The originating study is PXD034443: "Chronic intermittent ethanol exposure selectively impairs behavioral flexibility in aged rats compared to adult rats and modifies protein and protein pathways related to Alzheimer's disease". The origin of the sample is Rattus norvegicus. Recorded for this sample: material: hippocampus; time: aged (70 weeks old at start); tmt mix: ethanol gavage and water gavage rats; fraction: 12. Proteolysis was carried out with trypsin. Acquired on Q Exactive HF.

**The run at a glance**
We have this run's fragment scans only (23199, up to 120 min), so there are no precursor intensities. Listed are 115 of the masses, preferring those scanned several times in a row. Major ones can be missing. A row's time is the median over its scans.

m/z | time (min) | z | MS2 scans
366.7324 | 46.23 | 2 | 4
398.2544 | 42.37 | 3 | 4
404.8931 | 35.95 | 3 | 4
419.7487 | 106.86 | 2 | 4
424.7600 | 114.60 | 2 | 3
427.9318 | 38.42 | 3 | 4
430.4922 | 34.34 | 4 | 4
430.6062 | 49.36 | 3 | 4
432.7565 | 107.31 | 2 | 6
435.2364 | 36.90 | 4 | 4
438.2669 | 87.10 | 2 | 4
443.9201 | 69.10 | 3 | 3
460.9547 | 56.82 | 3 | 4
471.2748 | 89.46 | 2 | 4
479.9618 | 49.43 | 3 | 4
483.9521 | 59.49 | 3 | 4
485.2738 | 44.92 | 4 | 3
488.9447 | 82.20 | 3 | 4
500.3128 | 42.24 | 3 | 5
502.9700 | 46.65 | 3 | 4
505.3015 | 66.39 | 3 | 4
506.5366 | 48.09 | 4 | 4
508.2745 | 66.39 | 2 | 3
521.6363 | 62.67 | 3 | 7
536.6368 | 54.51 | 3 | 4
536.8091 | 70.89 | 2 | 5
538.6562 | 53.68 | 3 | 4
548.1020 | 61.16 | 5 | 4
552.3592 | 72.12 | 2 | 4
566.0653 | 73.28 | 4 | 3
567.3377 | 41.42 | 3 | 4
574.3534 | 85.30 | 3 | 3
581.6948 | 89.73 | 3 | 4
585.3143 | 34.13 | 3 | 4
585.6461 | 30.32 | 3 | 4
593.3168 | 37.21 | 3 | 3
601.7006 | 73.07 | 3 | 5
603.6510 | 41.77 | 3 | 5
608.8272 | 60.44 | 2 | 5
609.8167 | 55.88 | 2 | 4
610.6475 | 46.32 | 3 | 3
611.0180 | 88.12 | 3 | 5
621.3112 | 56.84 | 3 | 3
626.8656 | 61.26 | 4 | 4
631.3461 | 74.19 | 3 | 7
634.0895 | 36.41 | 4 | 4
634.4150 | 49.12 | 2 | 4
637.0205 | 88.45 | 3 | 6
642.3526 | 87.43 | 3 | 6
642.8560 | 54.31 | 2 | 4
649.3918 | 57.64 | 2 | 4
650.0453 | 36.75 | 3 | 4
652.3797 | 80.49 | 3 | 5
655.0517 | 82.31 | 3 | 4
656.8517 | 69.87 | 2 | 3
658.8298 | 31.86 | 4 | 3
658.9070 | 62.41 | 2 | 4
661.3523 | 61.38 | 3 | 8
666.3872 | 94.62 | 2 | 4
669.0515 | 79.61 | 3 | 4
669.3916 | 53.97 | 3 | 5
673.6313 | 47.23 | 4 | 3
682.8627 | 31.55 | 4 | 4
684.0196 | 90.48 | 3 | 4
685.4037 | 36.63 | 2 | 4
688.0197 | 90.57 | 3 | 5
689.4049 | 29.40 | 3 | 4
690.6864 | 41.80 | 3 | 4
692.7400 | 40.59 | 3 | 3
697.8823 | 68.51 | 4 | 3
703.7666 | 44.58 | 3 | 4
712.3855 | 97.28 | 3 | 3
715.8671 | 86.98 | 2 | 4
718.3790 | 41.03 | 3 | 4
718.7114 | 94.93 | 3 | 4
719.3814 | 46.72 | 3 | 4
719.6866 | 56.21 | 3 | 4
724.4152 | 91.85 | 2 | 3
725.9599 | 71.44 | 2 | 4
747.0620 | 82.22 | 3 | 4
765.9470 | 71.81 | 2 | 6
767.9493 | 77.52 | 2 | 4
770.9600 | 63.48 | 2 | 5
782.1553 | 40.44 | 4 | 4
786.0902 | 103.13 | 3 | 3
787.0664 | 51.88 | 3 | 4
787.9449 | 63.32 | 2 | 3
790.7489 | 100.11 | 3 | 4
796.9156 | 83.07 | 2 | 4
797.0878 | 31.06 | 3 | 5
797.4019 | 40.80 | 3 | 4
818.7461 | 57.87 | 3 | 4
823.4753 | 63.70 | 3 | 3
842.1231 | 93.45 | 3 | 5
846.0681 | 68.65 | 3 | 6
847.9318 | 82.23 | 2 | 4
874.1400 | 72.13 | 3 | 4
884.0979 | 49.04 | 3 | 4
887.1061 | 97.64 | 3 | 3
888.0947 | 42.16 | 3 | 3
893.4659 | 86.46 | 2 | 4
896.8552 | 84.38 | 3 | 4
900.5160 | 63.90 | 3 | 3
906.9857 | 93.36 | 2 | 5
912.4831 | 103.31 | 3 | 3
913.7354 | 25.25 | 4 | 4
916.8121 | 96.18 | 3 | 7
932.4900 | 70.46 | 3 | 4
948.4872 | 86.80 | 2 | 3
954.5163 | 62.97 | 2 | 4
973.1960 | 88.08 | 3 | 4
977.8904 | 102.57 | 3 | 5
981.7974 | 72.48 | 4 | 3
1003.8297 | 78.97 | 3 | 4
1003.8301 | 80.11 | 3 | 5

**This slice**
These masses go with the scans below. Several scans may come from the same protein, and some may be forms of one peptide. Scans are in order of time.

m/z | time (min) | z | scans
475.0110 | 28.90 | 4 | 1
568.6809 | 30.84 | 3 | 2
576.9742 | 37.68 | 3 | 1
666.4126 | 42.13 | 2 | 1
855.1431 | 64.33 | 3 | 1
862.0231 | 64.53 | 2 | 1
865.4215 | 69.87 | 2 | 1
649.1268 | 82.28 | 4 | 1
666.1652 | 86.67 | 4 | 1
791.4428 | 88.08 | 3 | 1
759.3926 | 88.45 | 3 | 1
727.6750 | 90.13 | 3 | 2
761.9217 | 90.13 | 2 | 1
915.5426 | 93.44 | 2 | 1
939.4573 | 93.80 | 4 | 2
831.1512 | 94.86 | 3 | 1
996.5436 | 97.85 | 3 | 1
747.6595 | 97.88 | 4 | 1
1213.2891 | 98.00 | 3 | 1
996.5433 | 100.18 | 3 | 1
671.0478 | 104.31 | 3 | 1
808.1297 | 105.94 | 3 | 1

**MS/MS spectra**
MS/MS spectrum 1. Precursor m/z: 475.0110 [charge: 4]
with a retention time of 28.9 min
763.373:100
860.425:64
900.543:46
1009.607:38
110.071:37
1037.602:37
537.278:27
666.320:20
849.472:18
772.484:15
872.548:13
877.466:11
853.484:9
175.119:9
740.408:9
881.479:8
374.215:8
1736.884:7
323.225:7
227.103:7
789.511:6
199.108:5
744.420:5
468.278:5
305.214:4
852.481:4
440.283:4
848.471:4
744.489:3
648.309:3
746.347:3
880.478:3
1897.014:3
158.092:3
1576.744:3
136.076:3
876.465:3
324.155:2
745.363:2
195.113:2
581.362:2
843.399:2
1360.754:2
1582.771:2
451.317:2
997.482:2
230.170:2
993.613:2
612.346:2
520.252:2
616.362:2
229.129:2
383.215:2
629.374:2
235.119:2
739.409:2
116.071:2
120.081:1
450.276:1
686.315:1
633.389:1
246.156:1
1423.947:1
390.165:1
Fragment ions: -
Match: no reliable match

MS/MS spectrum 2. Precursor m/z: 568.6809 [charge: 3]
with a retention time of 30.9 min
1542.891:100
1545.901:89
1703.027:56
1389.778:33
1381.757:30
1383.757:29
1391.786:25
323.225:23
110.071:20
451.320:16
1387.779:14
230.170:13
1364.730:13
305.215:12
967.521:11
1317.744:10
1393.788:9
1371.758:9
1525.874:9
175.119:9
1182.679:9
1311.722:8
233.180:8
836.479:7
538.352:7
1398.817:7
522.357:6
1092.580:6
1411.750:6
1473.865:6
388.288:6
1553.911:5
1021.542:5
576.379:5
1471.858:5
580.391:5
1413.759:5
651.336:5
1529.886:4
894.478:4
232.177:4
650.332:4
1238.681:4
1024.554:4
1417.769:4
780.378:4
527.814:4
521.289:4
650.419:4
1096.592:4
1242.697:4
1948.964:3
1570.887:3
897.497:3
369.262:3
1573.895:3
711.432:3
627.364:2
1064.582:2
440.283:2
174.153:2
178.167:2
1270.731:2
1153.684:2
Fragment ions: y1 +K[+304.2071] = 451.320; y2 +A = 522.357; y3 +Q = 650.419; y5 +GE = 836.479; y6 +M = 967.521; b1^2+ +[+304.2071]-K[+304.2071] = 369.262; b4^2+ +MGE = 527.814; b5 +Q = 1182.679; b6^2+ +A = 627.364; whole tag = 305.215
Match: [+304.2071]-K[+304.2071]MGEQAK[+304.2071] (confidence 0.80) / other (confidence 0.20)
Protein: Excitatory amino acid transporter 2 (Slc1a2, P31596), if the peptide is right

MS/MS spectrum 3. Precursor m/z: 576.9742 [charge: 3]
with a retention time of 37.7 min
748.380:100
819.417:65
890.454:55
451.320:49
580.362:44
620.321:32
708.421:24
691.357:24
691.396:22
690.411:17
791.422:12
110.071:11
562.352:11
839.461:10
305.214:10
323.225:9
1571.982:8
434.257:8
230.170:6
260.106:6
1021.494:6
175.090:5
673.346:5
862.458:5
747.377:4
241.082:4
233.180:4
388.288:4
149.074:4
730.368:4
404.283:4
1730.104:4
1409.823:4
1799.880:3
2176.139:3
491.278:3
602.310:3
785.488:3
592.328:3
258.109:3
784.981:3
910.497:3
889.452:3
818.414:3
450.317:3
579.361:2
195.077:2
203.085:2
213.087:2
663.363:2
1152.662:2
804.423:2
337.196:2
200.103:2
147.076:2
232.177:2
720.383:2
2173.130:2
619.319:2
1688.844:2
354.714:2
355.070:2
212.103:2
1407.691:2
Fragment ions: y1 +K[+304.2071] = 451.320; y2 +E = 580.362; y3 +Q = 708.421; y3^2+ = 354.714; y4 +M = 839.461; y5 +A = 910.497; b1 +[+304.2071]-E = 434.257; b2 +G = 491.278; b3 +E = 620.321; b4 +A = 691.357; b5 +G = 748.380; b6 +A = 819.417; b7 +A = 890.454; b8 +M = 1021.494; y2-18 = 562.352; y3-18 = 690.411; y3-17 = 691.396; b3-18 = 602.310; b4-18 = 673.346; b5-18 = 730.368; a3 = 592.328; a4 = 663.363; a5 = 720.383; a6 = 791.422; a7 = 862.458; int(AM-28) = 175.090; int(AGA) = 200.103; int(AM) = 203.085; int(QE) = 258.109; int(MQ) = 260.106; whole tag = 305.214
Match: [+304.2071]-EGEAGAAMQEK[+304.2071] (confidence 0.99)
Protein: RCG19966 (Tspyl4, F7EPM0)

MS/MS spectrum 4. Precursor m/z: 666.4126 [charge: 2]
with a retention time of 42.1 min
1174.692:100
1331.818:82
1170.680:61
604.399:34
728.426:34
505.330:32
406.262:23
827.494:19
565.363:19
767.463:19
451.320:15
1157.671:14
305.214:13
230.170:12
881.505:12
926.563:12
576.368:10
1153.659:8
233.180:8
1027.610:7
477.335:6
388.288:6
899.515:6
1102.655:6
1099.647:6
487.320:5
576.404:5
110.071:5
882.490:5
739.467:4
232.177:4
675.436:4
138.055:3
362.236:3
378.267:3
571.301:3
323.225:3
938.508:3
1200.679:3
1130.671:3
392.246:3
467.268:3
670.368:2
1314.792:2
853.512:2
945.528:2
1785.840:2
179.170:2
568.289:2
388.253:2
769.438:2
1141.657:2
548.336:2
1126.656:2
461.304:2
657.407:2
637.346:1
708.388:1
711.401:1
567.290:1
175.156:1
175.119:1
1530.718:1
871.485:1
Fragment ions: y1 +K[+304.2071] = 451.320; y3 +GG = 565.363; y4 +Y = 728.426; y5 +V = 827.494; y6 +V = 926.563; b1 +[+304.2071]-T = 406.262; b2 +V = 505.330; b3 +V = 604.399; b4 +Y = 767.463; b6 +GG = 881.505; y3-17 = 548.336; y4-17 = 711.401; b2-18 = 487.320; a1 = 378.267; a2 = 477.335; a3 = 576.404; a4 = 739.467; a6 = 853.512; p-18^2+ = 657.407; p = 1331.818; whole tag = 305.214
Match: [+304.2071]-TVVYGGK[+304.2071] (confidence 0.98)
Protein: Alpha-aminoadipic semialdehyde dehydrogenase (Aldh7a1, Q64057)

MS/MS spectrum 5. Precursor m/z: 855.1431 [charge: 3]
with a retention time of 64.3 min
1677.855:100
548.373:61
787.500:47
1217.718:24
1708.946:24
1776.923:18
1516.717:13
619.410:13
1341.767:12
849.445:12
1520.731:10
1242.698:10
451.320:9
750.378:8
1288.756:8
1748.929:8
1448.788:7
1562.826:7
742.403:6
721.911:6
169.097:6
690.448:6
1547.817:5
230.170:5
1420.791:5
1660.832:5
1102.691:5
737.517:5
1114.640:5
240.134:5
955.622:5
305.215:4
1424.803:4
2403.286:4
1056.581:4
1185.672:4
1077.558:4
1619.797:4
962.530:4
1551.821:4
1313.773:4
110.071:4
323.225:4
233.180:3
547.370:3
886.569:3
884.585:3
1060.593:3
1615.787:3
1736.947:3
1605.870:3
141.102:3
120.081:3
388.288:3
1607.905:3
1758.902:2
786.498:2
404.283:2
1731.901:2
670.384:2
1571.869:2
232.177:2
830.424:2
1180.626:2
Fragment ions: y1 +K[+304.2071] = 451.320; y2 +P = 548.373; y3 +A = 619.410; y4 +A = 690.448; y5 +P = 787.500; y6 +V = 886.569; b1 +[+304.2071]-K[+304.2071] = 737.517; b2 +F = 884.585; b3 +A = 955.622; b4 +F = 1102.691; b5 +D = 1217.718; b6 +A = 1288.756; b7 +C[+57.0215] = 1448.788; b8 +N = 1562.826; b9 +D = 1677.855; b10 +V = 1776.923; b9-17 = 1660.832; b9-18^2+ = 830.424; b10-18 = 1758.902; a7 = 1420.791; a10 = 1748.929; int(PA-28) = 141.102; int(PA) = 169.097; int(PAA) = 240.134; F immonium = 120.081; whole tag = 305.215
Match: [+304.2071]-K[+304.2071]FAFDAC[+57.0215]NDVPAAPK[+304.2071] (confidence 0.99)
Protein: Scaffold attachment factor B1 (Safb, O88453)

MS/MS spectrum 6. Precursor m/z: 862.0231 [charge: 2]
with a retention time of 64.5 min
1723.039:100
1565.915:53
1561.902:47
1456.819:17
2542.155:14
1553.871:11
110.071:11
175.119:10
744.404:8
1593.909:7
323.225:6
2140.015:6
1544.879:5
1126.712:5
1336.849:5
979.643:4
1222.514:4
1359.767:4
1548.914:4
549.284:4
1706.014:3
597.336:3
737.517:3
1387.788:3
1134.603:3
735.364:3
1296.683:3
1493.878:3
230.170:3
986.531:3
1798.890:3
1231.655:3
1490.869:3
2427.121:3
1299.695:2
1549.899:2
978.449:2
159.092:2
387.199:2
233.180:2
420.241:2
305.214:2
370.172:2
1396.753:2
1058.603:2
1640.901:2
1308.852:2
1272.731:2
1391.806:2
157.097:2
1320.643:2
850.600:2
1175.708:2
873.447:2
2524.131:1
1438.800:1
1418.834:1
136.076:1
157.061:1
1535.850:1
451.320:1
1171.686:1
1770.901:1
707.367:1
Fragment ions: y1 +R = 175.119; y3 +PD = 387.199; y5 +PL = 597.336; y6 +F = 744.404; y7 +E = 873.447; y8 +I = 986.531; b1 +[+304.2071]-K[+304.2071] = 737.517; b2 +I = 850.600; b3 +E = 979.643; b4 +F = 1126.712; b6 +PL = 1336.849; y3-17 = 370.172; a6 = 1308.852; p = 1723.039; whole tag = 305.214
Match: [+304.2071]-K[+304.2071]IEFPLPDR (confidence 0.90)
Protein: 26S proteasome regulatory subunit 6B (Psmc4, Q63570)

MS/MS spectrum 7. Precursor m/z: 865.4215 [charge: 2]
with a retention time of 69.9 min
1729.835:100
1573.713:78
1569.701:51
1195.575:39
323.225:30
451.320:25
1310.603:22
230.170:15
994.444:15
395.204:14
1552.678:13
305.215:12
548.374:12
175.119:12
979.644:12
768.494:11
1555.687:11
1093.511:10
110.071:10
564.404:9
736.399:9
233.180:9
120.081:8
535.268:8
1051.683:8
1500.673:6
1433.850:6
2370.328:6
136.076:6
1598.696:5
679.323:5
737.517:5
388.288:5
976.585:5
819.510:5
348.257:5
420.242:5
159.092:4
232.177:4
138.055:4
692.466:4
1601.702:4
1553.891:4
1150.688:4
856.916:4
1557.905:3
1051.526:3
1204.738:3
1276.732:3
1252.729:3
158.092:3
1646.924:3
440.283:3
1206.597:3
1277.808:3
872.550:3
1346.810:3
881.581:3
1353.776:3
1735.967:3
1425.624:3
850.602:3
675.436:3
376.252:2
Fragment ions: y1 +R = 175.119; y3 +GY = 395.204; y6 +VIE = 736.399; y8 +WE = 1051.526; y10 +GS = 1195.575; y11 +D = 1310.603; b1 +[+304.2071]-D = 420.242; b2 +D = 535.268; b4 +GS = 679.323; b6 +WE = 994.444; b7 +V = 1093.511; b8 +I = 1206.597; y1-17 = 158.092; p-17^2+ = 856.916; p = 1729.835; Y immonium = 136.076; W immonium = 159.092; whole tag = 305.215
Match: [+304.2071]-DDGSWEVIEGYR (confidence 0.99)
Protein: Glutamate dehydrogenase 1, mitochondrial (Glud1, P10860)

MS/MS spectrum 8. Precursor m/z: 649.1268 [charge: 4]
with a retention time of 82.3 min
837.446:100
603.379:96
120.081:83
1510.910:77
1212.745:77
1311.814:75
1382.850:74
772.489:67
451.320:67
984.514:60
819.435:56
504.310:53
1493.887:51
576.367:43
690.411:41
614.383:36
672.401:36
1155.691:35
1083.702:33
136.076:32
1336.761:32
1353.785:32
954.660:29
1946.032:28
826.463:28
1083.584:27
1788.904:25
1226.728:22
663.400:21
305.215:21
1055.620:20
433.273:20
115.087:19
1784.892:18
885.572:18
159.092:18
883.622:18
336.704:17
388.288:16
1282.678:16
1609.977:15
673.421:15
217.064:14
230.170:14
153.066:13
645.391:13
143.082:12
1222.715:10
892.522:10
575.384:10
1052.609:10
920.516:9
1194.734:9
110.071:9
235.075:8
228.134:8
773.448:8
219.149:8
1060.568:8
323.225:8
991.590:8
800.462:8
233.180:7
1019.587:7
Fragment ions: y1 +K[+304.2071] = 451.320; y2 +K[+304.2071] = 883.622; y3 +A = 954.660; y4 +E = 1083.702; y5 +E = 1212.745; y6 +V = 1311.814; y7 +A = 1382.850; y8 +Q = 1510.910; y9 +V = 1609.977; b1 +[+304.2071]-Q = 433.273; b2 +A = 504.310; b3 +V = 603.379; b4 +S = 690.411; b5 +M[+15.9949] = 837.446; b6 +F = 984.514; b7 +V = 1083.584; b9 +QA = 1282.678; y5-18 = 1194.734; y8-17 = 1493.887; b4-18 = 672.401; b5-64 = 773.448; b5-18 = 819.435; b6-64 = 920.516; b7-64 = 1019.587; a3 = 575.384; int(SM[+15.9949]-18) = 217.064; int(VQ) = 228.134; int(SM[+15.9949]) = 235.075; F immonium = 120.081; whole tag = 305.215
Match: [+304.2071]-QAVSM[+15.9949]FVQAVEEAK[+304.2071]K[+304.2071] (confidence 0.99)
Protein: Alpha-aminoadipic semialdehyde dehydrogenase (Aldh7a1, Q64057)

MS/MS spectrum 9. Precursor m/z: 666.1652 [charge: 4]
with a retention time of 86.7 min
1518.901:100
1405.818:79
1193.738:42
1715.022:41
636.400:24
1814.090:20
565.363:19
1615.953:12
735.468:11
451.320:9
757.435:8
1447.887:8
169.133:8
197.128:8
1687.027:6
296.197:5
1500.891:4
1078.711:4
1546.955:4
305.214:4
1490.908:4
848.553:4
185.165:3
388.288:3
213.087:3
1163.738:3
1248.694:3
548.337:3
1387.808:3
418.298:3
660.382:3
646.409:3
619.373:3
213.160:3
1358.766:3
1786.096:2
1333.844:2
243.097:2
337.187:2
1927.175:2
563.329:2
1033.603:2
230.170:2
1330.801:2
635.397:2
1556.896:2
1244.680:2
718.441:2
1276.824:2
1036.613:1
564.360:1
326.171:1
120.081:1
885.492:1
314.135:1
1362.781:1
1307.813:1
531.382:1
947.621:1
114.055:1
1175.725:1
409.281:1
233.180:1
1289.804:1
Fragment ions: y1 +K[+304.2071] = 451.320; y2 +N = 565.363; y3 +A = 636.400; y4 +V = 735.468; y5 +I = 848.553; y6 +V = 947.621; b1 +[+304.2071]-L = 418.298; b2 +L = 531.382; b3 +D = 646.409; b4 +K[+304.2071] = 1078.711; b5 +D = 1193.738; b7 +PD = 1405.818; b8 +L = 1518.901; b9 +P = 1615.953; b10 +V = 1715.022; b11 +V = 1814.090; b12 +I = 1927.175; y2-17 = 548.337; y3-17 = 619.373; y4-17 = 718.441; b5-18 = 1175.725; b7-18 = 1387.808; b8-18 = 1500.891; a8 = 1490.908; a10 = 1687.027; a11 = 1786.096; int(PV-28) = 169.133; int(VI-28) = 185.165; int(PV) = 197.128; int(DP) = 213.087; int(VI) = 213.160; int(PVV) = 296.197; int(PDL) = 326.171; int(LPVV) = 409.281; whole tag = 305.214
Match: [+304.2071]-LLDK[+304.2071]DPDLPVVIVANK[+304.2071] (confidence 0.99)
Protein: ADP-ribosylation factor like GTPase 10 (Arl10, A0A8I6AS90)

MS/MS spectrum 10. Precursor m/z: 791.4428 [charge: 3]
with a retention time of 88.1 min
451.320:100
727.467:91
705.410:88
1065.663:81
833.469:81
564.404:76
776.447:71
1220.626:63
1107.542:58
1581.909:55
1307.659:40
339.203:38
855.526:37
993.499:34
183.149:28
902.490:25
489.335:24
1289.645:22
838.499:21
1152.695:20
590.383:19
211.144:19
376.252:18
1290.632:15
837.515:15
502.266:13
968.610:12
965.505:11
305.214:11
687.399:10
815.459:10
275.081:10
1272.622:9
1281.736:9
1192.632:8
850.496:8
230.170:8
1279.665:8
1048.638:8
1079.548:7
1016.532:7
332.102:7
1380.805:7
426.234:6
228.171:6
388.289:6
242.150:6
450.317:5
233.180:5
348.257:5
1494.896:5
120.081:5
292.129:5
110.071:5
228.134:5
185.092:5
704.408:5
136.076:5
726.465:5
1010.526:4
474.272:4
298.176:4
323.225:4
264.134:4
Fragment ions: y1 +K[+304.2071] = 451.320; y2 +I = 564.404; y3 +Y = 727.467; y4 +Q = 855.526; y5 +L = 968.610; y6 +P = 1065.663; y7 +S = 1152.695; b1 +[+304.2071]-A = 376.252; b2 +L = 489.335; b3 +T = 590.383; b4 +D = 705.410; b5 +A = 776.447; b6 +G = 833.469; b7 +C[+57.0215] = 993.499; b8 +N = 1107.542; b9 +L = 1220.626; b10 +S = 1307.659; y4-18 = 837.515; y4-17 = 838.499; y6-17 = 1048.638; b4-18 = 687.399; b6-18 = 815.459; b10-18 = 1289.645; b10-17 = 1290.632; a1 = 348.257; a7 = 965.505; a8 = 1079.548; a9 = 1192.632; a10 = 1279.665; int(PL-28) = 183.149; int(SP) = 185.092; int(PL) = 211.144; int(NL) = 228.134; int(LQ) = 242.150; int(QY-28) = 264.134; int(C[+57.0215]N) = 275.081; int(QY) = 292.129; int(LSP) = 298.176; int(GC[+57.0215]N) = 332.102; int(PLQ) = 339.203; int(SPLQ) = 426.234; int(PLQY) = 502.266; Y immonium = 136.076; whole tag = 305.214
Match: [+304.2071]-ALTDAGC[+57.0215]NLSPLQYIK[+304.2071] (confidence 0.99)
Protein: Sec1 family domain-containing protein 1 (Scfd1, Q62991)

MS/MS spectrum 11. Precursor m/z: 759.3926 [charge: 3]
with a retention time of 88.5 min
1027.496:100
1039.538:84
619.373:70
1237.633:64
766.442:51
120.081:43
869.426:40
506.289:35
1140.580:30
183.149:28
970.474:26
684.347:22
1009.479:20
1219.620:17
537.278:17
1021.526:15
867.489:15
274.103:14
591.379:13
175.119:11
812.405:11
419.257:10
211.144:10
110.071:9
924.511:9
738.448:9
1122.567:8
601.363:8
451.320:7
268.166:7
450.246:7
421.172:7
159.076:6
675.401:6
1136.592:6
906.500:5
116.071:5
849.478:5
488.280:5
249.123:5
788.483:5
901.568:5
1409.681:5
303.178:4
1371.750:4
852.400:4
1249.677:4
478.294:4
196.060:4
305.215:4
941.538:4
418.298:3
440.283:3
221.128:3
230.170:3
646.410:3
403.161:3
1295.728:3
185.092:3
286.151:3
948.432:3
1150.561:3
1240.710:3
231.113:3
Fragment ions: y1 +R = 175.119; y2 +Q = 303.178; y3 +F = 450.246; y4 +S = 537.278; y5 +F = 684.347; y6 +Q = 812.405; y7 +G = 869.426; y8 +T = 970.474; y9 +G = 1027.496; y10 +L = 1140.580; y11 +P = 1237.633; y13 +GD = 1409.681; b1 +[+304.2071]-N = 419.257; b2 +S = 506.289; b3 +L = 619.373; b4 +F = 766.442; b5 +T = 867.489; b6 +G = 924.511; b7 +D = 1039.538; b8 +P = 1136.592; b9 +L = 1249.677; y2-17 = 286.151; y7-17 = 852.400; y9-18 = 1009.479; y10-18 = 1122.567; y11-18 = 1219.620; b2-18 = 488.280; b3-18 = 601.363; b5-18 = 849.478; b6-18 = 906.500; b7-18 = 1021.526; a2 = 478.294; a3 = 591.379; a4 = 738.448; int(TG) = 159.076; int(PL-28) = 183.149; int(PL) = 211.144; int(FT-28) = 221.128; int(FT-18) = 231.113; int(FT) = 249.123; int(PLG) = 268.166; int(TGD) = 274.103; int(FTGD) = 421.172; F immonium = 120.081; whole tag = 305.215
Match: [+304.2071]-NSLFTGDPLGTGQFSFQR (confidence 0.99)
Protein: Sec1 family domain-containing protein 1 (Scfd1, Q62991)

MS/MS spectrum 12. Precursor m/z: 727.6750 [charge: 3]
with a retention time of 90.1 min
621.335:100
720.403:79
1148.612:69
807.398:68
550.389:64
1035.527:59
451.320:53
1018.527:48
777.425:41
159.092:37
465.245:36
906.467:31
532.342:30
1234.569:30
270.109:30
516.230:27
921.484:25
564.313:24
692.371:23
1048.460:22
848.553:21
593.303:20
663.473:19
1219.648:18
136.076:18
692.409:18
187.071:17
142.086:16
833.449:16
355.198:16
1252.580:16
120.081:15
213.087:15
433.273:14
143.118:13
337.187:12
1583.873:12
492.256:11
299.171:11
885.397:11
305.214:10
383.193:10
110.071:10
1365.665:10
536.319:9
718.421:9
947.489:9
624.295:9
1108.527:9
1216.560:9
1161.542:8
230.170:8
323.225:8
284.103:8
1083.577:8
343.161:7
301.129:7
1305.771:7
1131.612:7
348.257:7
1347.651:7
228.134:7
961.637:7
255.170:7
Fragment ions: y5 = 516.230; b1 +[+304.2071]-C[+57.0215] = 465.245; b2 +V = 564.313; b3 +G = 621.335; b4 +V = 720.403; b5 +G = 777.425; b6 +E = 906.467; b8 +SD = 1108.527; b10 +GS = 1252.580; b11 +I = 1365.665; b10-18 = 1234.569; b11-18 = 1347.651; a2 = 536.319; a4 = 692.409; int(PDG) = 270.109; int(GVGE) = 343.161; int(PDGI) = 383.193; W immonium = 159.092; whole tag = 305.214
Match: [+304.2071]-C[+57.0215]VGVGESDGSIWNPDGID (confidence 0.99)
Protein: Glutamate dehydrogenase 1, mitochondrial (Glud1, P10860)

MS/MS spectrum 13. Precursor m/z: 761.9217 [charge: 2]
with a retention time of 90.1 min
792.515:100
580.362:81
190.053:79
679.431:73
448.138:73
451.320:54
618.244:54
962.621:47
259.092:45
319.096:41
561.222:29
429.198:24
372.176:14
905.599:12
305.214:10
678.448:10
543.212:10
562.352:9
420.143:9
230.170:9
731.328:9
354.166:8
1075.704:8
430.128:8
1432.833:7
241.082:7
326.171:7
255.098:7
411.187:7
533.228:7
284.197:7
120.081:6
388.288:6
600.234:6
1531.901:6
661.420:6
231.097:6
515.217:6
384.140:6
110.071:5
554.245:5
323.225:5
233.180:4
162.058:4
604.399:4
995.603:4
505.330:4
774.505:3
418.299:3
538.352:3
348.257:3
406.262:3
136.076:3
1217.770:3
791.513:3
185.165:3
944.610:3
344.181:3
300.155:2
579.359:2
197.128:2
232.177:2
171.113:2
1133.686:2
Fragment ions: y1 +K[+304.2071] = 451.320; y2 +E = 580.362; y3 +V = 679.431; y4 +L = 792.515; y5 +I = 905.599; y6 +G = 962.621; y7 +I = 1075.704; y7^2+ = 538.352; b1 +[+42.0106]-M[+15.9949] = 190.053; b2 +E = 319.096; b3 +E = 448.138; b4 +I = 561.222; b5 +G = 618.244; b6 +I = 731.328; y2-18 = 562.352; y3-18 = 661.420; y4-18 = 774.505; y6-18 = 944.610; b2-64 = 255.098; b3-64 = 384.140; b3-18 = 430.128; b4-18 = 543.212; b5-64 = 554.245; b5-18 = 600.234; a1 = 162.058; a3 = 420.143; a4 = 533.228; int(IG) = 171.113; int(EE-28) = 231.097; int(EE-18) = 241.082; int(EE) = 259.092; int(IGI) = 284.197; int(EIG) = 300.155; int(EEI-18) = 354.166; int(EEI) = 372.176; int(EEIG) = 429.198; whole tag = 305.214
Match: [+42.0106]-M[+15.9949]EEIGILVEK[+304.2071] (confidence 0.99)
Protein: 26S proteasome regulatory subunit 6B (Psmc4, Q63570)

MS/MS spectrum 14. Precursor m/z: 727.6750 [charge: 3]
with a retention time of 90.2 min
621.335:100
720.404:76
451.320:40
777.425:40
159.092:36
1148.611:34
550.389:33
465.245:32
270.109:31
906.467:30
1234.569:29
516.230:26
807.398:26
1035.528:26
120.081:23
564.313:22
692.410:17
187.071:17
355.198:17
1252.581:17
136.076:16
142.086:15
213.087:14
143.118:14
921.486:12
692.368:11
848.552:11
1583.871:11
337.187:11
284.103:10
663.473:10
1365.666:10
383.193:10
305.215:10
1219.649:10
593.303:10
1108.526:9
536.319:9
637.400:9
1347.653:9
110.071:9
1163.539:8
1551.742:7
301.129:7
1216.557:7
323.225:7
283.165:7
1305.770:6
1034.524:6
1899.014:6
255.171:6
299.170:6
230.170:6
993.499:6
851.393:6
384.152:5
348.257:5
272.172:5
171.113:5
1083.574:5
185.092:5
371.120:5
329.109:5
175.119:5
The same precursor as scan 12 and at about the same time. Recurring here: scan 12's b3, b4, b5, b6, b8, b10, b11 and y5.
Fragment ions: y5 = 516.230; b1 +[+304.2071]-C[+57.0215] = 465.245; b2 +V = 564.313; b3 +G = 621.335; b4 +V = 720.404; b5 +G = 777.425; b6 +E = 906.467; b7 +S = 993.499; b8 +D = 1108.526; b10 +GS = 1252.581; b11 +I = 1365.666; b12 +W = 1551.742; b10-18 = 1234.569; b11-18 = 1347.653; a2 = 536.319; a4 = 692.410; int(GI-28) = 143.118; int(GI) = 171.113; int(PD-28) = 185.092; int(GE) = 187.071; int(PD) = 213.087; int(PDG) = 270.109; int(WN) = 301.129; int(PDGI) = 383.193; int(NPDG) = 384.152; W immonium = 159.092; whole tag = 305.215
Match: [+304.2071]-C[+57.0215]VGVGESDGSIWNPDGID (confidence 0.99)
Protein: Glutamate dehydrogenase 1, mitochondrial (Glud1, P10860)

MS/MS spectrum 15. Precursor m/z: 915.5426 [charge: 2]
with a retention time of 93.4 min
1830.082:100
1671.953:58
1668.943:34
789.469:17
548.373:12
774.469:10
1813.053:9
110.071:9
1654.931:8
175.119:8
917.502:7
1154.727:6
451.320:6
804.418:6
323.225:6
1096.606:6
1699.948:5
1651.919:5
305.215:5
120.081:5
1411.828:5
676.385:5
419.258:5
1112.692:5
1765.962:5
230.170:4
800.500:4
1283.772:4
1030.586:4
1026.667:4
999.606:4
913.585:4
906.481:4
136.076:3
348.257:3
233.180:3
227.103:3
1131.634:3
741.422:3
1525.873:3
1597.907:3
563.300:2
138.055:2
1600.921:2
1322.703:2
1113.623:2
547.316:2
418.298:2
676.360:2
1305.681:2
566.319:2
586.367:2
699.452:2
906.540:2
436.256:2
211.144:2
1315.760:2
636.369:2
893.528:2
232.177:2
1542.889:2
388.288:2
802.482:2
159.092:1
Fragment ions: y1 +R = 175.119; y5 = 586.367; y6 +L = 699.452; y7 +T = 800.500; y8 +L = 913.585; y9 +L = 1026.667; y10 +Q = 1154.727; y11 +E = 1283.772; y12 +Q = 1411.828; b1 +[+304.2071]-N = 419.258; b2 +Q = 547.316; b3 +E = 676.360; b4 +Q = 804.418; b5 +L = 917.502; b6 +L = 1030.586; b7 +T = 1131.634; b9 +LA = 1315.760; b11 +NI = 1542.889; b7-18 = 1113.623; p-18^2+ = 906.540; p = 1830.082; whole tag = 305.215
Match: [+304.2071]-NQEQLLTLANILR (confidence 0.99)
Protein: Heme-binding protein 2 (Hebp2, A6JPA3)

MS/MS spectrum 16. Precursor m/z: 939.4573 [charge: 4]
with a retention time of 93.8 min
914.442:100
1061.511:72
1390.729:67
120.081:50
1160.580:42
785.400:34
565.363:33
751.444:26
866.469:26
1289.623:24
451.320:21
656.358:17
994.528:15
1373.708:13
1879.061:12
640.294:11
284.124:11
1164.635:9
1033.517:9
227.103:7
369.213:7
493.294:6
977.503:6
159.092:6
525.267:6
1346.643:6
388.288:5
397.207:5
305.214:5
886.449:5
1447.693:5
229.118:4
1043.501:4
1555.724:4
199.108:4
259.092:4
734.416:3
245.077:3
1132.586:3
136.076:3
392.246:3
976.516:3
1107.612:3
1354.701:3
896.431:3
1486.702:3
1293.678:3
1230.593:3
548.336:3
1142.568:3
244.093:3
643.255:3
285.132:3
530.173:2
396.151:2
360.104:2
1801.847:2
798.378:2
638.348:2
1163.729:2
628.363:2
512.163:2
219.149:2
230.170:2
Fragment ions: y1 +K[+304.2071] = 451.320; y2 +N = 565.363; y3 +W = 751.444; y4 +D = 866.469; y5 +Q = 994.528; y6 +L = 1107.612; y7 +G = 1164.635; y8 +E = 1293.678; y9 +P = 1390.729; b1 +[+304.2071]-S = 392.246; b2 +T = 493.294; b3 +Y = 656.358; b4 +E = 785.400; b5 +E = 914.442; b6 +F = 1061.511; b7 +V = 1160.580; b8 +E = 1289.623; b9 +G = 1346.643; b10 +T = 1447.693; y2-17 = 548.336; y3-17 = 734.416; y5-18 = 976.516; y5-17 = 977.503; y9-17 = 1373.708; b3-18 = 638.348; b5-18 = 896.431; b6-18 = 1043.501; b7-18 = 1142.568; b11-18 = 1486.702; b14-18 = 1801.847; a3 = 628.363; a5 = 886.449; a6 = 1033.517; a7 = 1132.586; int(PE-28) = 199.108; int(PE) = 227.103; int(VE) = 229.118; int(QD) = 244.093; int(DE) = 245.077; int(EE) = 259.092; int(PEG) = 284.124; int(DED) = 360.104; int(LPEG) = 397.207; int(PEGLQ) = 525.267; int(PEGLQD) = 640.294; F immonium = 120.081; Y immonium = 136.076; W immonium = 159.092; whole tag = 305.214
Match: [+304.2071]-STYEEFVEGTGSLDEDTSLPEGLQDWNK[+304.2071] (confidence 0.99)
Protein: AFG3 like matrix AAA peptidase subunit 2 (Afg3l2, F1LN92)

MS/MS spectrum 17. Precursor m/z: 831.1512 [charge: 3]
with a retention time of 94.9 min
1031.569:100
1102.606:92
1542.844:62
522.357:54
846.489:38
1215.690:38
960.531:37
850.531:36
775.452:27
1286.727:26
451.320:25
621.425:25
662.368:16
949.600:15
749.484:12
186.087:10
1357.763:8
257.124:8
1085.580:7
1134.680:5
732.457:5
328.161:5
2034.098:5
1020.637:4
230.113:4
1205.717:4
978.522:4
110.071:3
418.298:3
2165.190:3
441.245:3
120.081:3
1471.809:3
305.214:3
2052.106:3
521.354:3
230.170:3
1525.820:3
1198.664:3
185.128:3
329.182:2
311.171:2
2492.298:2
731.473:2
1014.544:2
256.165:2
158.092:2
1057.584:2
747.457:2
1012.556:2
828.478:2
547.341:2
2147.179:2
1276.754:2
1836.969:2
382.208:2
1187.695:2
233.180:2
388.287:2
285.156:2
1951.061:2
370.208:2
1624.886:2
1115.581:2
Fragment ions: y1 +K[+304.2071] = 451.320; y2 +A = 522.357; y3 +V = 621.425; y4 +Q = 749.484; y5 +T = 850.531; y6 +V = 949.600; y7 +A = 1020.637; y8 +N = 1134.680; y9 +A = 1205.717; y10 +A = 1276.754; b1 +[+304.2071]-L = 418.298; b2 +E = 547.341; b3 +D = 662.368; b4 +I = 775.452; b5 +A = 846.489; b6 +N = 960.531; b7 +A = 1031.569; b8 +A = 1102.606; b9 +L = 1215.690; b10 +A = 1286.727; b11 +A = 1357.763; b12 +N = 1471.809; b13 +A = 1542.844; y4-18 = 731.473; y4-17 = 732.457; y9-18 = 1187.695; b5-18 = 828.478; b7-17 = 1014.544; b8-17 = 1085.580; b9-17 = 1198.664; b13-17 = 1525.820; b14-17 = 1624.886; a4 = 747.457; int(AN-28) = 158.092; int(IA) = 185.128; int(AN) = 186.087; int(TQ) = 230.113; int(AAL) = 256.165; int(ANA) = 257.124; int(NAV) = 285.156; int(VTQ-18) = 311.171; int(ANAA) = 328.161; int(VTQ) = 329.182; int(IANA) = 370.208; whole tag = 305.214
Match: [+304.2071]-LEDIANAALAANAVTQVAK[+304.2071] (confidence 0.99)
Protein: Sec1 family domain-containing protein 1 (Scfd1, Q62991)

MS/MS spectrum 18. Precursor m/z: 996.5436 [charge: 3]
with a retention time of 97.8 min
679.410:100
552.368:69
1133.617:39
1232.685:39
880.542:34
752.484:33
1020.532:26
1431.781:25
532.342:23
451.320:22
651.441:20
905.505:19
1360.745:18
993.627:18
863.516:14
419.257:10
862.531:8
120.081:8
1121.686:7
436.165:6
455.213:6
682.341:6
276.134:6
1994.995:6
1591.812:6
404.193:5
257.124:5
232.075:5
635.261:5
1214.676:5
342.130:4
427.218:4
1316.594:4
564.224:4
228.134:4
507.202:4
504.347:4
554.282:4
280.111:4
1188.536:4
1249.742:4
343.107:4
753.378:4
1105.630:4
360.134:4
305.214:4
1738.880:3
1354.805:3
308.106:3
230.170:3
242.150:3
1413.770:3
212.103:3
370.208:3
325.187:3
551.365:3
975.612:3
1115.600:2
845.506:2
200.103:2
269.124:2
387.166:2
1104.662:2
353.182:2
Fragment ions: y1 +K[+304.2071] = 451.320; y2 +T = 552.368; y3 +V = 651.441; y4 +T = 752.484; y5 +Q = 880.542; y6 +I = 993.627; y7 +Q = 1121.686; y8 +Q = 1249.742; b1 +[+304.2071]-N = 419.257; b2 +L = 532.342; b3 +F = 679.410; b5 +PE = 905.505; b6 +N[+0.9840] = 1020.532; b7 +L = 1133.617; b8 +V = 1232.685; b9 +Q = 1360.745; b10 +A = 1431.781; b11 +C[+57.0215] = 1591.812; b12 +F = 1738.880; b14 +QQ = 1994.995; y5-18 = 862.531; y5-17 = 863.516; y6-18 = 975.612; y7-17 = 1104.662; b7-18 = 1115.600; b8-18 = 1214.676; b10-18 = 1413.770; a2 = 504.347; int(QA) = 200.103; int(VQ) = 228.134; int(AC[+57.0215]) = 232.075; int(QI) = 242.150; int(QQ) = 257.124; int(FQ) = 276.134; int(C[+57.0215]F-28) = 280.111; int(C[+57.0215]F) = 308.106; int(PEN[+0.9840]) = 342.130; int(QAC[+57.0215]) = 360.134; int(QQI) = 370.208; int(FQQ) = 404.193; int(C[+57.0215]FQ) = 436.165; int(PEN[+0.9840]L) = 455.213; int(QAC[+57.0215]F) = 507.202; int(PEN[+0.9840]LV) = 554.282; int(C[+57.0215]FQQ) = 564.224; int(PEN[+0.9840]LVQ) = 682.341; F immonium = 120.081; whole tag = 305.214
Match: [+304.2071]-NLFPEN[+0.9840]LVQAC[+57.0215]FQQIQTVTK[+304.2071] (confidence 0.99)
Protein: Excitatory amino acid transporter 2 (Slc1a2, P31596)

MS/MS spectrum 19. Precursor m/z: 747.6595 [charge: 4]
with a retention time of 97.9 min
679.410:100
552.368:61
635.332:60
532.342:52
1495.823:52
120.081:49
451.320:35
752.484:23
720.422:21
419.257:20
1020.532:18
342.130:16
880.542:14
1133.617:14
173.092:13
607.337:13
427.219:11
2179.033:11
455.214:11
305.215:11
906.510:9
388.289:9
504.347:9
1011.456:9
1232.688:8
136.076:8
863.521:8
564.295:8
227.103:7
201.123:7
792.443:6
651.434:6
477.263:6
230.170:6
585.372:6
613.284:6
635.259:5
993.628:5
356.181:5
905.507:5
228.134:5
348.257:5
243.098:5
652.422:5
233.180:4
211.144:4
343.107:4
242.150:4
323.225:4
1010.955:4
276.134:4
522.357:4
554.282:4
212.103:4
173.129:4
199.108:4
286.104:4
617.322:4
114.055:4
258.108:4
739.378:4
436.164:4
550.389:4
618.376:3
The same neutral mass as scan 18, in a different charge state and at about the same time. Recurring here: scan 18's b7, b8, y1, y2, y3, y4, y5 and y6.
Fragment ions: y1 +K[+304.2071] = 451.320; y2 +T = 552.368; y3 +V = 651.434; y4 +T = 752.484; y5 +Q = 880.542; y6 +I = 993.628; b1 +[+304.2071]-N = 419.257; b2 +L = 532.342; b3 +F = 679.410; b5 +PE = 905.507; b6 +N[+0.9840] = 1020.532; b7 +L = 1133.617; b8 +V = 1232.688; y5-17 = 863.521; a2 = 504.347; int(TV-28) = 173.129; int(PE-28) = 199.108; int(TV) = 201.123; int(PE) = 227.103; int(VQ) = 228.134; int(QI) = 242.150; int(FQ) = 276.134; int(PEN[+0.9840]) = 342.130; int(C[+57.0215]FQ) = 436.164; int(PEN[+0.9840]L) = 455.214; int(PEN[+0.9840]LV) = 554.282; F immonium = 120.081; whole tag = 305.215
Match: [+304.2071]-NLFPEN[+0.9840]LVQAC[+57.0215]FQQIQTVTK[+304.2071] (confidence 0.99)
Protein: Excitatory amino acid transporter 2 (Slc1a2, P31596)

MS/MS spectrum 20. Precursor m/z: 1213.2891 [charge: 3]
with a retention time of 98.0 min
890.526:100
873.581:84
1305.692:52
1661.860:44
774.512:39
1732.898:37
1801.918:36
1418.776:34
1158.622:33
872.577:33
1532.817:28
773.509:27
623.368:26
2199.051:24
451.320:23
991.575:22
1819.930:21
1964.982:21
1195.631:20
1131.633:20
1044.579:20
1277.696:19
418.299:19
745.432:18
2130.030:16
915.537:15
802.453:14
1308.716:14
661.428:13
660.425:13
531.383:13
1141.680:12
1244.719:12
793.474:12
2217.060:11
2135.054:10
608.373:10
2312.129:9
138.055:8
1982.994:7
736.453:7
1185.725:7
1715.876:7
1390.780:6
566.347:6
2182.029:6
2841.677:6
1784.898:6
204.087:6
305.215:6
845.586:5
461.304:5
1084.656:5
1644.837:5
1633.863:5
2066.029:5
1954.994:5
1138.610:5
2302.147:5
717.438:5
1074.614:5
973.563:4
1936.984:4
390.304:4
Fragment ions: y1 +K[+304.2071] = 451.320; y2 +D = 566.347; y3 +G = 623.368; y4 +L = 736.453; y5 +G = 793.474; y6 +P = 890.526; y7 +T = 991.575; y8 +M[+15.9949] = 1138.610; y9 +G = 1195.631; y10 +L = 1308.716; b2 +[+304.2071]-GV = 461.304; b3 +F = 608.373; b4 +H = 745.432; b5 +G = 802.453; b6 +I = 915.537; b7 +E = 1044.579; b8 +N = 1158.622; b9 +F = 1305.692; b10 +I = 1418.776; b11 +N = 1532.817; b12 +E = 1661.860; b13 +A = 1732.898; b14 +S = 1819.930; b15 +Y = 1982.994; b16 +M[+15.9949] = 2130.030; b17 +S = 2217.060; y7-18 = 973.563; y8-64 = 1074.614; y9-64 = 1131.633; y10-64 = 1244.719; b12-17 = 1644.837; b13-17 = 1715.876; b14-18 = 1801.918; b15-18 = 1964.982; b16-64 = 2066.029; b17-18 = 2199.051; b18-18 = 2312.129; a4 = 717.438; a9 = 1277.696; a10 = 1390.780; a12 = 1633.863; a15 = 1954.994; whole tag = 305.215
Match: [+304.2071]-GVFHGIENFINEASYM[+15.9949]SILGM[+15.9949]TPGLGDK[+304.2071] (confidence 0.99)
Protein: Glutamate dehydrogenase 1, mitochondrial (Glud1, P10860)

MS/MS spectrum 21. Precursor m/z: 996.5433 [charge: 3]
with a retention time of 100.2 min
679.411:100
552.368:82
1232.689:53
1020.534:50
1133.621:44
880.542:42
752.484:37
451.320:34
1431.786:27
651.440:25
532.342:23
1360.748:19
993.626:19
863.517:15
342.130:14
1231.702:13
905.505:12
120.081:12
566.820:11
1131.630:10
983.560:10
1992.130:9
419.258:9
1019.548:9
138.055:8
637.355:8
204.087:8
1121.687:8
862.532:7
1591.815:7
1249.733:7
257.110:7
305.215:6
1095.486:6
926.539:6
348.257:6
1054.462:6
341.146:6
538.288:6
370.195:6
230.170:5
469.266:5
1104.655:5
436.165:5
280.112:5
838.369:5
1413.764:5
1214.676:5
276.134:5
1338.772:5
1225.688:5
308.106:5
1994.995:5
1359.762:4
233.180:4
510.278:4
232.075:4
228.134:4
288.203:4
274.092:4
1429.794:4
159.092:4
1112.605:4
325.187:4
The same neutral mass as scan 19, at another charge, but 2 min later. The peaks in common include that scan's b7, b8, y1, y2, y3, y4, y5 and y6.
Fragment ions: y1 +K[+304.2071] = 451.320; y2 +T = 552.368; y3 +V = 651.440; y4 +T = 752.484; y5 +Q = 880.542; y6 +I = 993.626; y7 +Q = 1121.687; b1 +[+304.2071]-N = 419.258; b2 +L = 532.342; b3 +F = 679.411; b5 +PE = 905.505; b6 +N[+0.9840] = 1020.534; b7 +L = 1133.621; b8 +V = 1232.689; b9 +Q = 1360.748; b10 +A = 1431.786; b11 +C[+57.0215] = 1591.815; b14 +FQQ = 1994.995; y5-18 = 862.532; y5-17 = 863.517; y7-17 = 1104.655; b8-18 = 1214.676; b10-18 = 1413.764; int(VQ) = 228.134; int(AC[+57.0215]) = 232.075; int(FQ) = 276.134; int(C[+57.0215]F-28) = 280.112; int(C[+57.0215]F) = 308.106; int(PEN[+0.9840]) = 342.130; int(C[+57.0215]FQ) = 436.165; F immonium = 120.081; whole tag = 305.215
Match: [+304.2071]-NLFPEN[+0.9840]LVQAC[+57.0215]FQQIQTVTK[+304.2071] (confidence 0.95)
Protein: Excitatory amino acid transporter 2 (Slc1a2, P31596)

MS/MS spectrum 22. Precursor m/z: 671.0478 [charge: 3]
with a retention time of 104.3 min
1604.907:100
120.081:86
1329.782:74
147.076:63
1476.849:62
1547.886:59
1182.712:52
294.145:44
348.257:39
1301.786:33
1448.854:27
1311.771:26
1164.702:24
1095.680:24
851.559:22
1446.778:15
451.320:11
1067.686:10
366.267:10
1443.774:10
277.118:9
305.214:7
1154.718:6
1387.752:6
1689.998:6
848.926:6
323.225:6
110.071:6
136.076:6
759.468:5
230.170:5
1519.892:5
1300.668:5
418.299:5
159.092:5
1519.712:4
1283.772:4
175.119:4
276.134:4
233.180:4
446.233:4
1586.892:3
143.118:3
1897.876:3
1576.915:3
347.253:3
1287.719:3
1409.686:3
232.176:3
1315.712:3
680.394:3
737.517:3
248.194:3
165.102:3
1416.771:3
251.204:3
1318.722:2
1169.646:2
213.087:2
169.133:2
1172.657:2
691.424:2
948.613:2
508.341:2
Fragment ions: y1 +Q = 147.076; y2 +F = 294.145; b1 +[+304.2071]-K[+304.2071] = 737.517; b2 +N = 851.559; b3 +P = 948.613; b4 +F = 1095.680; b5 +S = 1182.712; b6 +F = 1329.782; b7 +F = 1476.849; b8 +A = 1547.886; b9 +G = 1604.907; y2-18 = 276.134; y2-17 = 277.118; b5-18 = 1164.702; b6-18 = 1311.771; b9-18 = 1586.892; a4 = 1067.686; a5 = 1154.718; a6 = 1301.786; a7 = 1448.854; a8 = 1519.892; a9 = 1576.915; F immonium = 120.081; whole tag = 305.214
Match: [+304.2071]-K[+304.2071]NPFSFFAGIFQ (confidence 0.99)
Protein: Excitatory amino acid transporter 2 (Slc1a2, P31596)

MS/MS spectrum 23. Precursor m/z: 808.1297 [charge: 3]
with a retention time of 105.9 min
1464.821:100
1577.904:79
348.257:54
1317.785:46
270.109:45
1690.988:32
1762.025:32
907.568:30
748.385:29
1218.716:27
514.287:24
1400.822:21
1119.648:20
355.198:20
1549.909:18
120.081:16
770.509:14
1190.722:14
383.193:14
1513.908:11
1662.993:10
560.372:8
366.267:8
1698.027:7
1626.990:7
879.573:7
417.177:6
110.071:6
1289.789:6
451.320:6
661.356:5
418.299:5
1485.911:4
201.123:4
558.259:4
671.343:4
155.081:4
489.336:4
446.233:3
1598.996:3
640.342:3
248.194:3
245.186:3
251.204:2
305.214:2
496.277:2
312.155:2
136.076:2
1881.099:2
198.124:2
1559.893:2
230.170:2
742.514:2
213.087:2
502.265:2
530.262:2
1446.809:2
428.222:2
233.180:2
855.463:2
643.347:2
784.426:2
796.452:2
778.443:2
Fragment ions: y2 +IL = 245.186; y5 +PGD = 514.287; y6 +F = 661.356; b1 +[+304.2071]-L = 418.299; b2 +A = 489.336; b3 +A = 560.372; b5 +PI = 770.509; b6 +H = 907.568; b8 +PD = 1119.648; b9 +V = 1218.716; b10 +V = 1317.785; b11 +M[+15.9949] = 1464.821; b12 +L = 1577.904; b13 +I = 1690.988; b14 +A = 1762.025; y5-18 = 496.277; y6-18 = 643.347; b11-64 = 1400.822; b11-18 = 1446.809; b12-64 = 1513.908; b12-18 = 1559.893; b13-64 = 1626.990; b14-64 = 1698.027; a5 = 742.514; a6 = 879.573; a9 = 1190.722; a10 = 1289.789; a12 = 1549.909; a13 = 1662.993; int(PG) = 155.081; int(PD) = 213.087; int(PGD) = 270.109; int(PDV) = 312.155; int(PGDI) = 383.193; int(FPGD) = 417.177; int(PDVVM[+15.9949]) = 558.259; int(PDVVM[+15.9949]L) = 671.343; H immonium = 110.071; F immonium = 120.081; whole tag = 305.214
Match: [+304.2071]-LAAPIHPDVVM[+15.9949]LIAFPGDIL (confidence 0.99)
Protein: Excitatory amino acid transporter 2 (Slc1a2, P31596)

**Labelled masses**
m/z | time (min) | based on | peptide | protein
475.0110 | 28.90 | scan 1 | unlabelled | -
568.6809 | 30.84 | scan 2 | [+304.2071]-K[+304.2071]MGEQAK[+304.2071] (uncertain) | Slc1a2, if the peptide is right
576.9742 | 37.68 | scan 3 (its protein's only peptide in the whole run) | [+304.2071]-EGEAGAAMQEK[+304.2071] | Tspyl4 (rests on one peptide)
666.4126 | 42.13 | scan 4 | [+304.2071]-TVVYGGK[+304.2071] | Aldh7a1
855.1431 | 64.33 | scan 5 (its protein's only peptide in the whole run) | [+304.2071]-K[+304.2071]FAFDAC[+57.0215]NDVPAAPK[+304.2071] | Safb (rests on one peptide)
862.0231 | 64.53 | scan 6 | [+304.2071]-K[+304.2071]IEFPLPDR | Psmc4
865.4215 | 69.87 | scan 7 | [+304.2071]-DDGSWEVIEGYR | Glud1
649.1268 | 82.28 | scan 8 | [+304.2071]-QAVSM[+15.9949]FVQAVEEAK[+304.2071]K[+304.2071] | Aldh7a1
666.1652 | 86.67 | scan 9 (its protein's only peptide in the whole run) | [+304.2071]-LLDK[+304.2071]DPDLPVVIVANK[+304.2071] | Arl10 (rests on one peptide)
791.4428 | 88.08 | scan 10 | [+304.2071]-ALTDAGC[+57.0215]NLSPLQYIK[+304.2071] | Scfd1
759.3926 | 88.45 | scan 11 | [+304.2071]-NSLFTGDPLGTGQFSFQR | Scfd1
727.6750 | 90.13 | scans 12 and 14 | [+304.2071]-C[+57.0215]VGVGESDGSIWNPDGID | Glud1
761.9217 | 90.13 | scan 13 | [+42.0106]-M[+15.9949]EEIGILVEK[+304.2071] | Psmc4
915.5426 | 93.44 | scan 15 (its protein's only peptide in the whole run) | [+304.2071]-NQEQLLTLANILR | Hebp2 (rests on one peptide)
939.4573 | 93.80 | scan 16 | [+304.2071]-STYEEFVEGTGSLDEDTSLPEGLQDWNK[+304.2071] | Afg3l2
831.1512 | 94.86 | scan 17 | [+304.2071]-LEDIANAALAANAVTQVAK[+304.2071] | Scfd1
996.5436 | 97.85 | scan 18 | [+304.2071]-NLFPEN[+0.9840]LVQAC[+57.0215]FQQIQTVTK[+304.2071] | Slc1a2
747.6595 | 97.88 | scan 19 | [+304.2071]-NLFPEN[+0.9840]LVQAC[+57.0215]FQQIQTVTK[+304.2071] | Slc1a2
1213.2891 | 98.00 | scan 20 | [+304.2071]-GVFHGIENFINEASYM[+15.9949]SILGM[+15.9949]TPGLGDK[+304.2071] | Glud1
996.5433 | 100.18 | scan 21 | [+304.2071]-NLFPEN[+0.9840]LVQAC[+57.0215]FQQIQTVTK[+304.2071] | Slc1a2
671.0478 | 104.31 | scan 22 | [+304.2071]-K[+304.2071]NPFSFFAGIFQ | Slc1a2
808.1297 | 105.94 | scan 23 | [+304.2071]-LAAPIHPDVVM[+15.9949]LIAFPGDIL | Slc1a2

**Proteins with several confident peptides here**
- Scans 4 and 8: 2 peptides of Alpha-aminoadipic semialdehyde dehydrogenase (Aldh7a1, Q64057). These scans cover residues 376-390 and 394-400 of its 539 residues.
- Scans 6 and 13: 2 peptides of 26S proteasome regulatory subunit 6B (Psmc4, Q63570). These scans cover residues 1-10 and 330-338 of its 418 residues.
- Scans 7, 12, 14 and 20: 3 peptides of Glutamate dehydrogenase 1, mitochondrial (Glud1, P10860). These scans cover residues 125-136, 275-302 and 327-344 of its 558 residues.
- Scans 10, 11 and 17: 3 peptides of Sec1 family domain-containing protein 1 (Scfd1, Q62991). These scans cover residues 122-140, 233-250 and 474-489 of its 637 residues.
- Scans 18, 19, 21, 22 and 23: 3 peptides of Excitatory amino acid transporter 2 (Slc1a2, P31596). These scans cover residues 66-85, 174-193 and 341-352 of its 573 residues. Scan 2 may belong here too.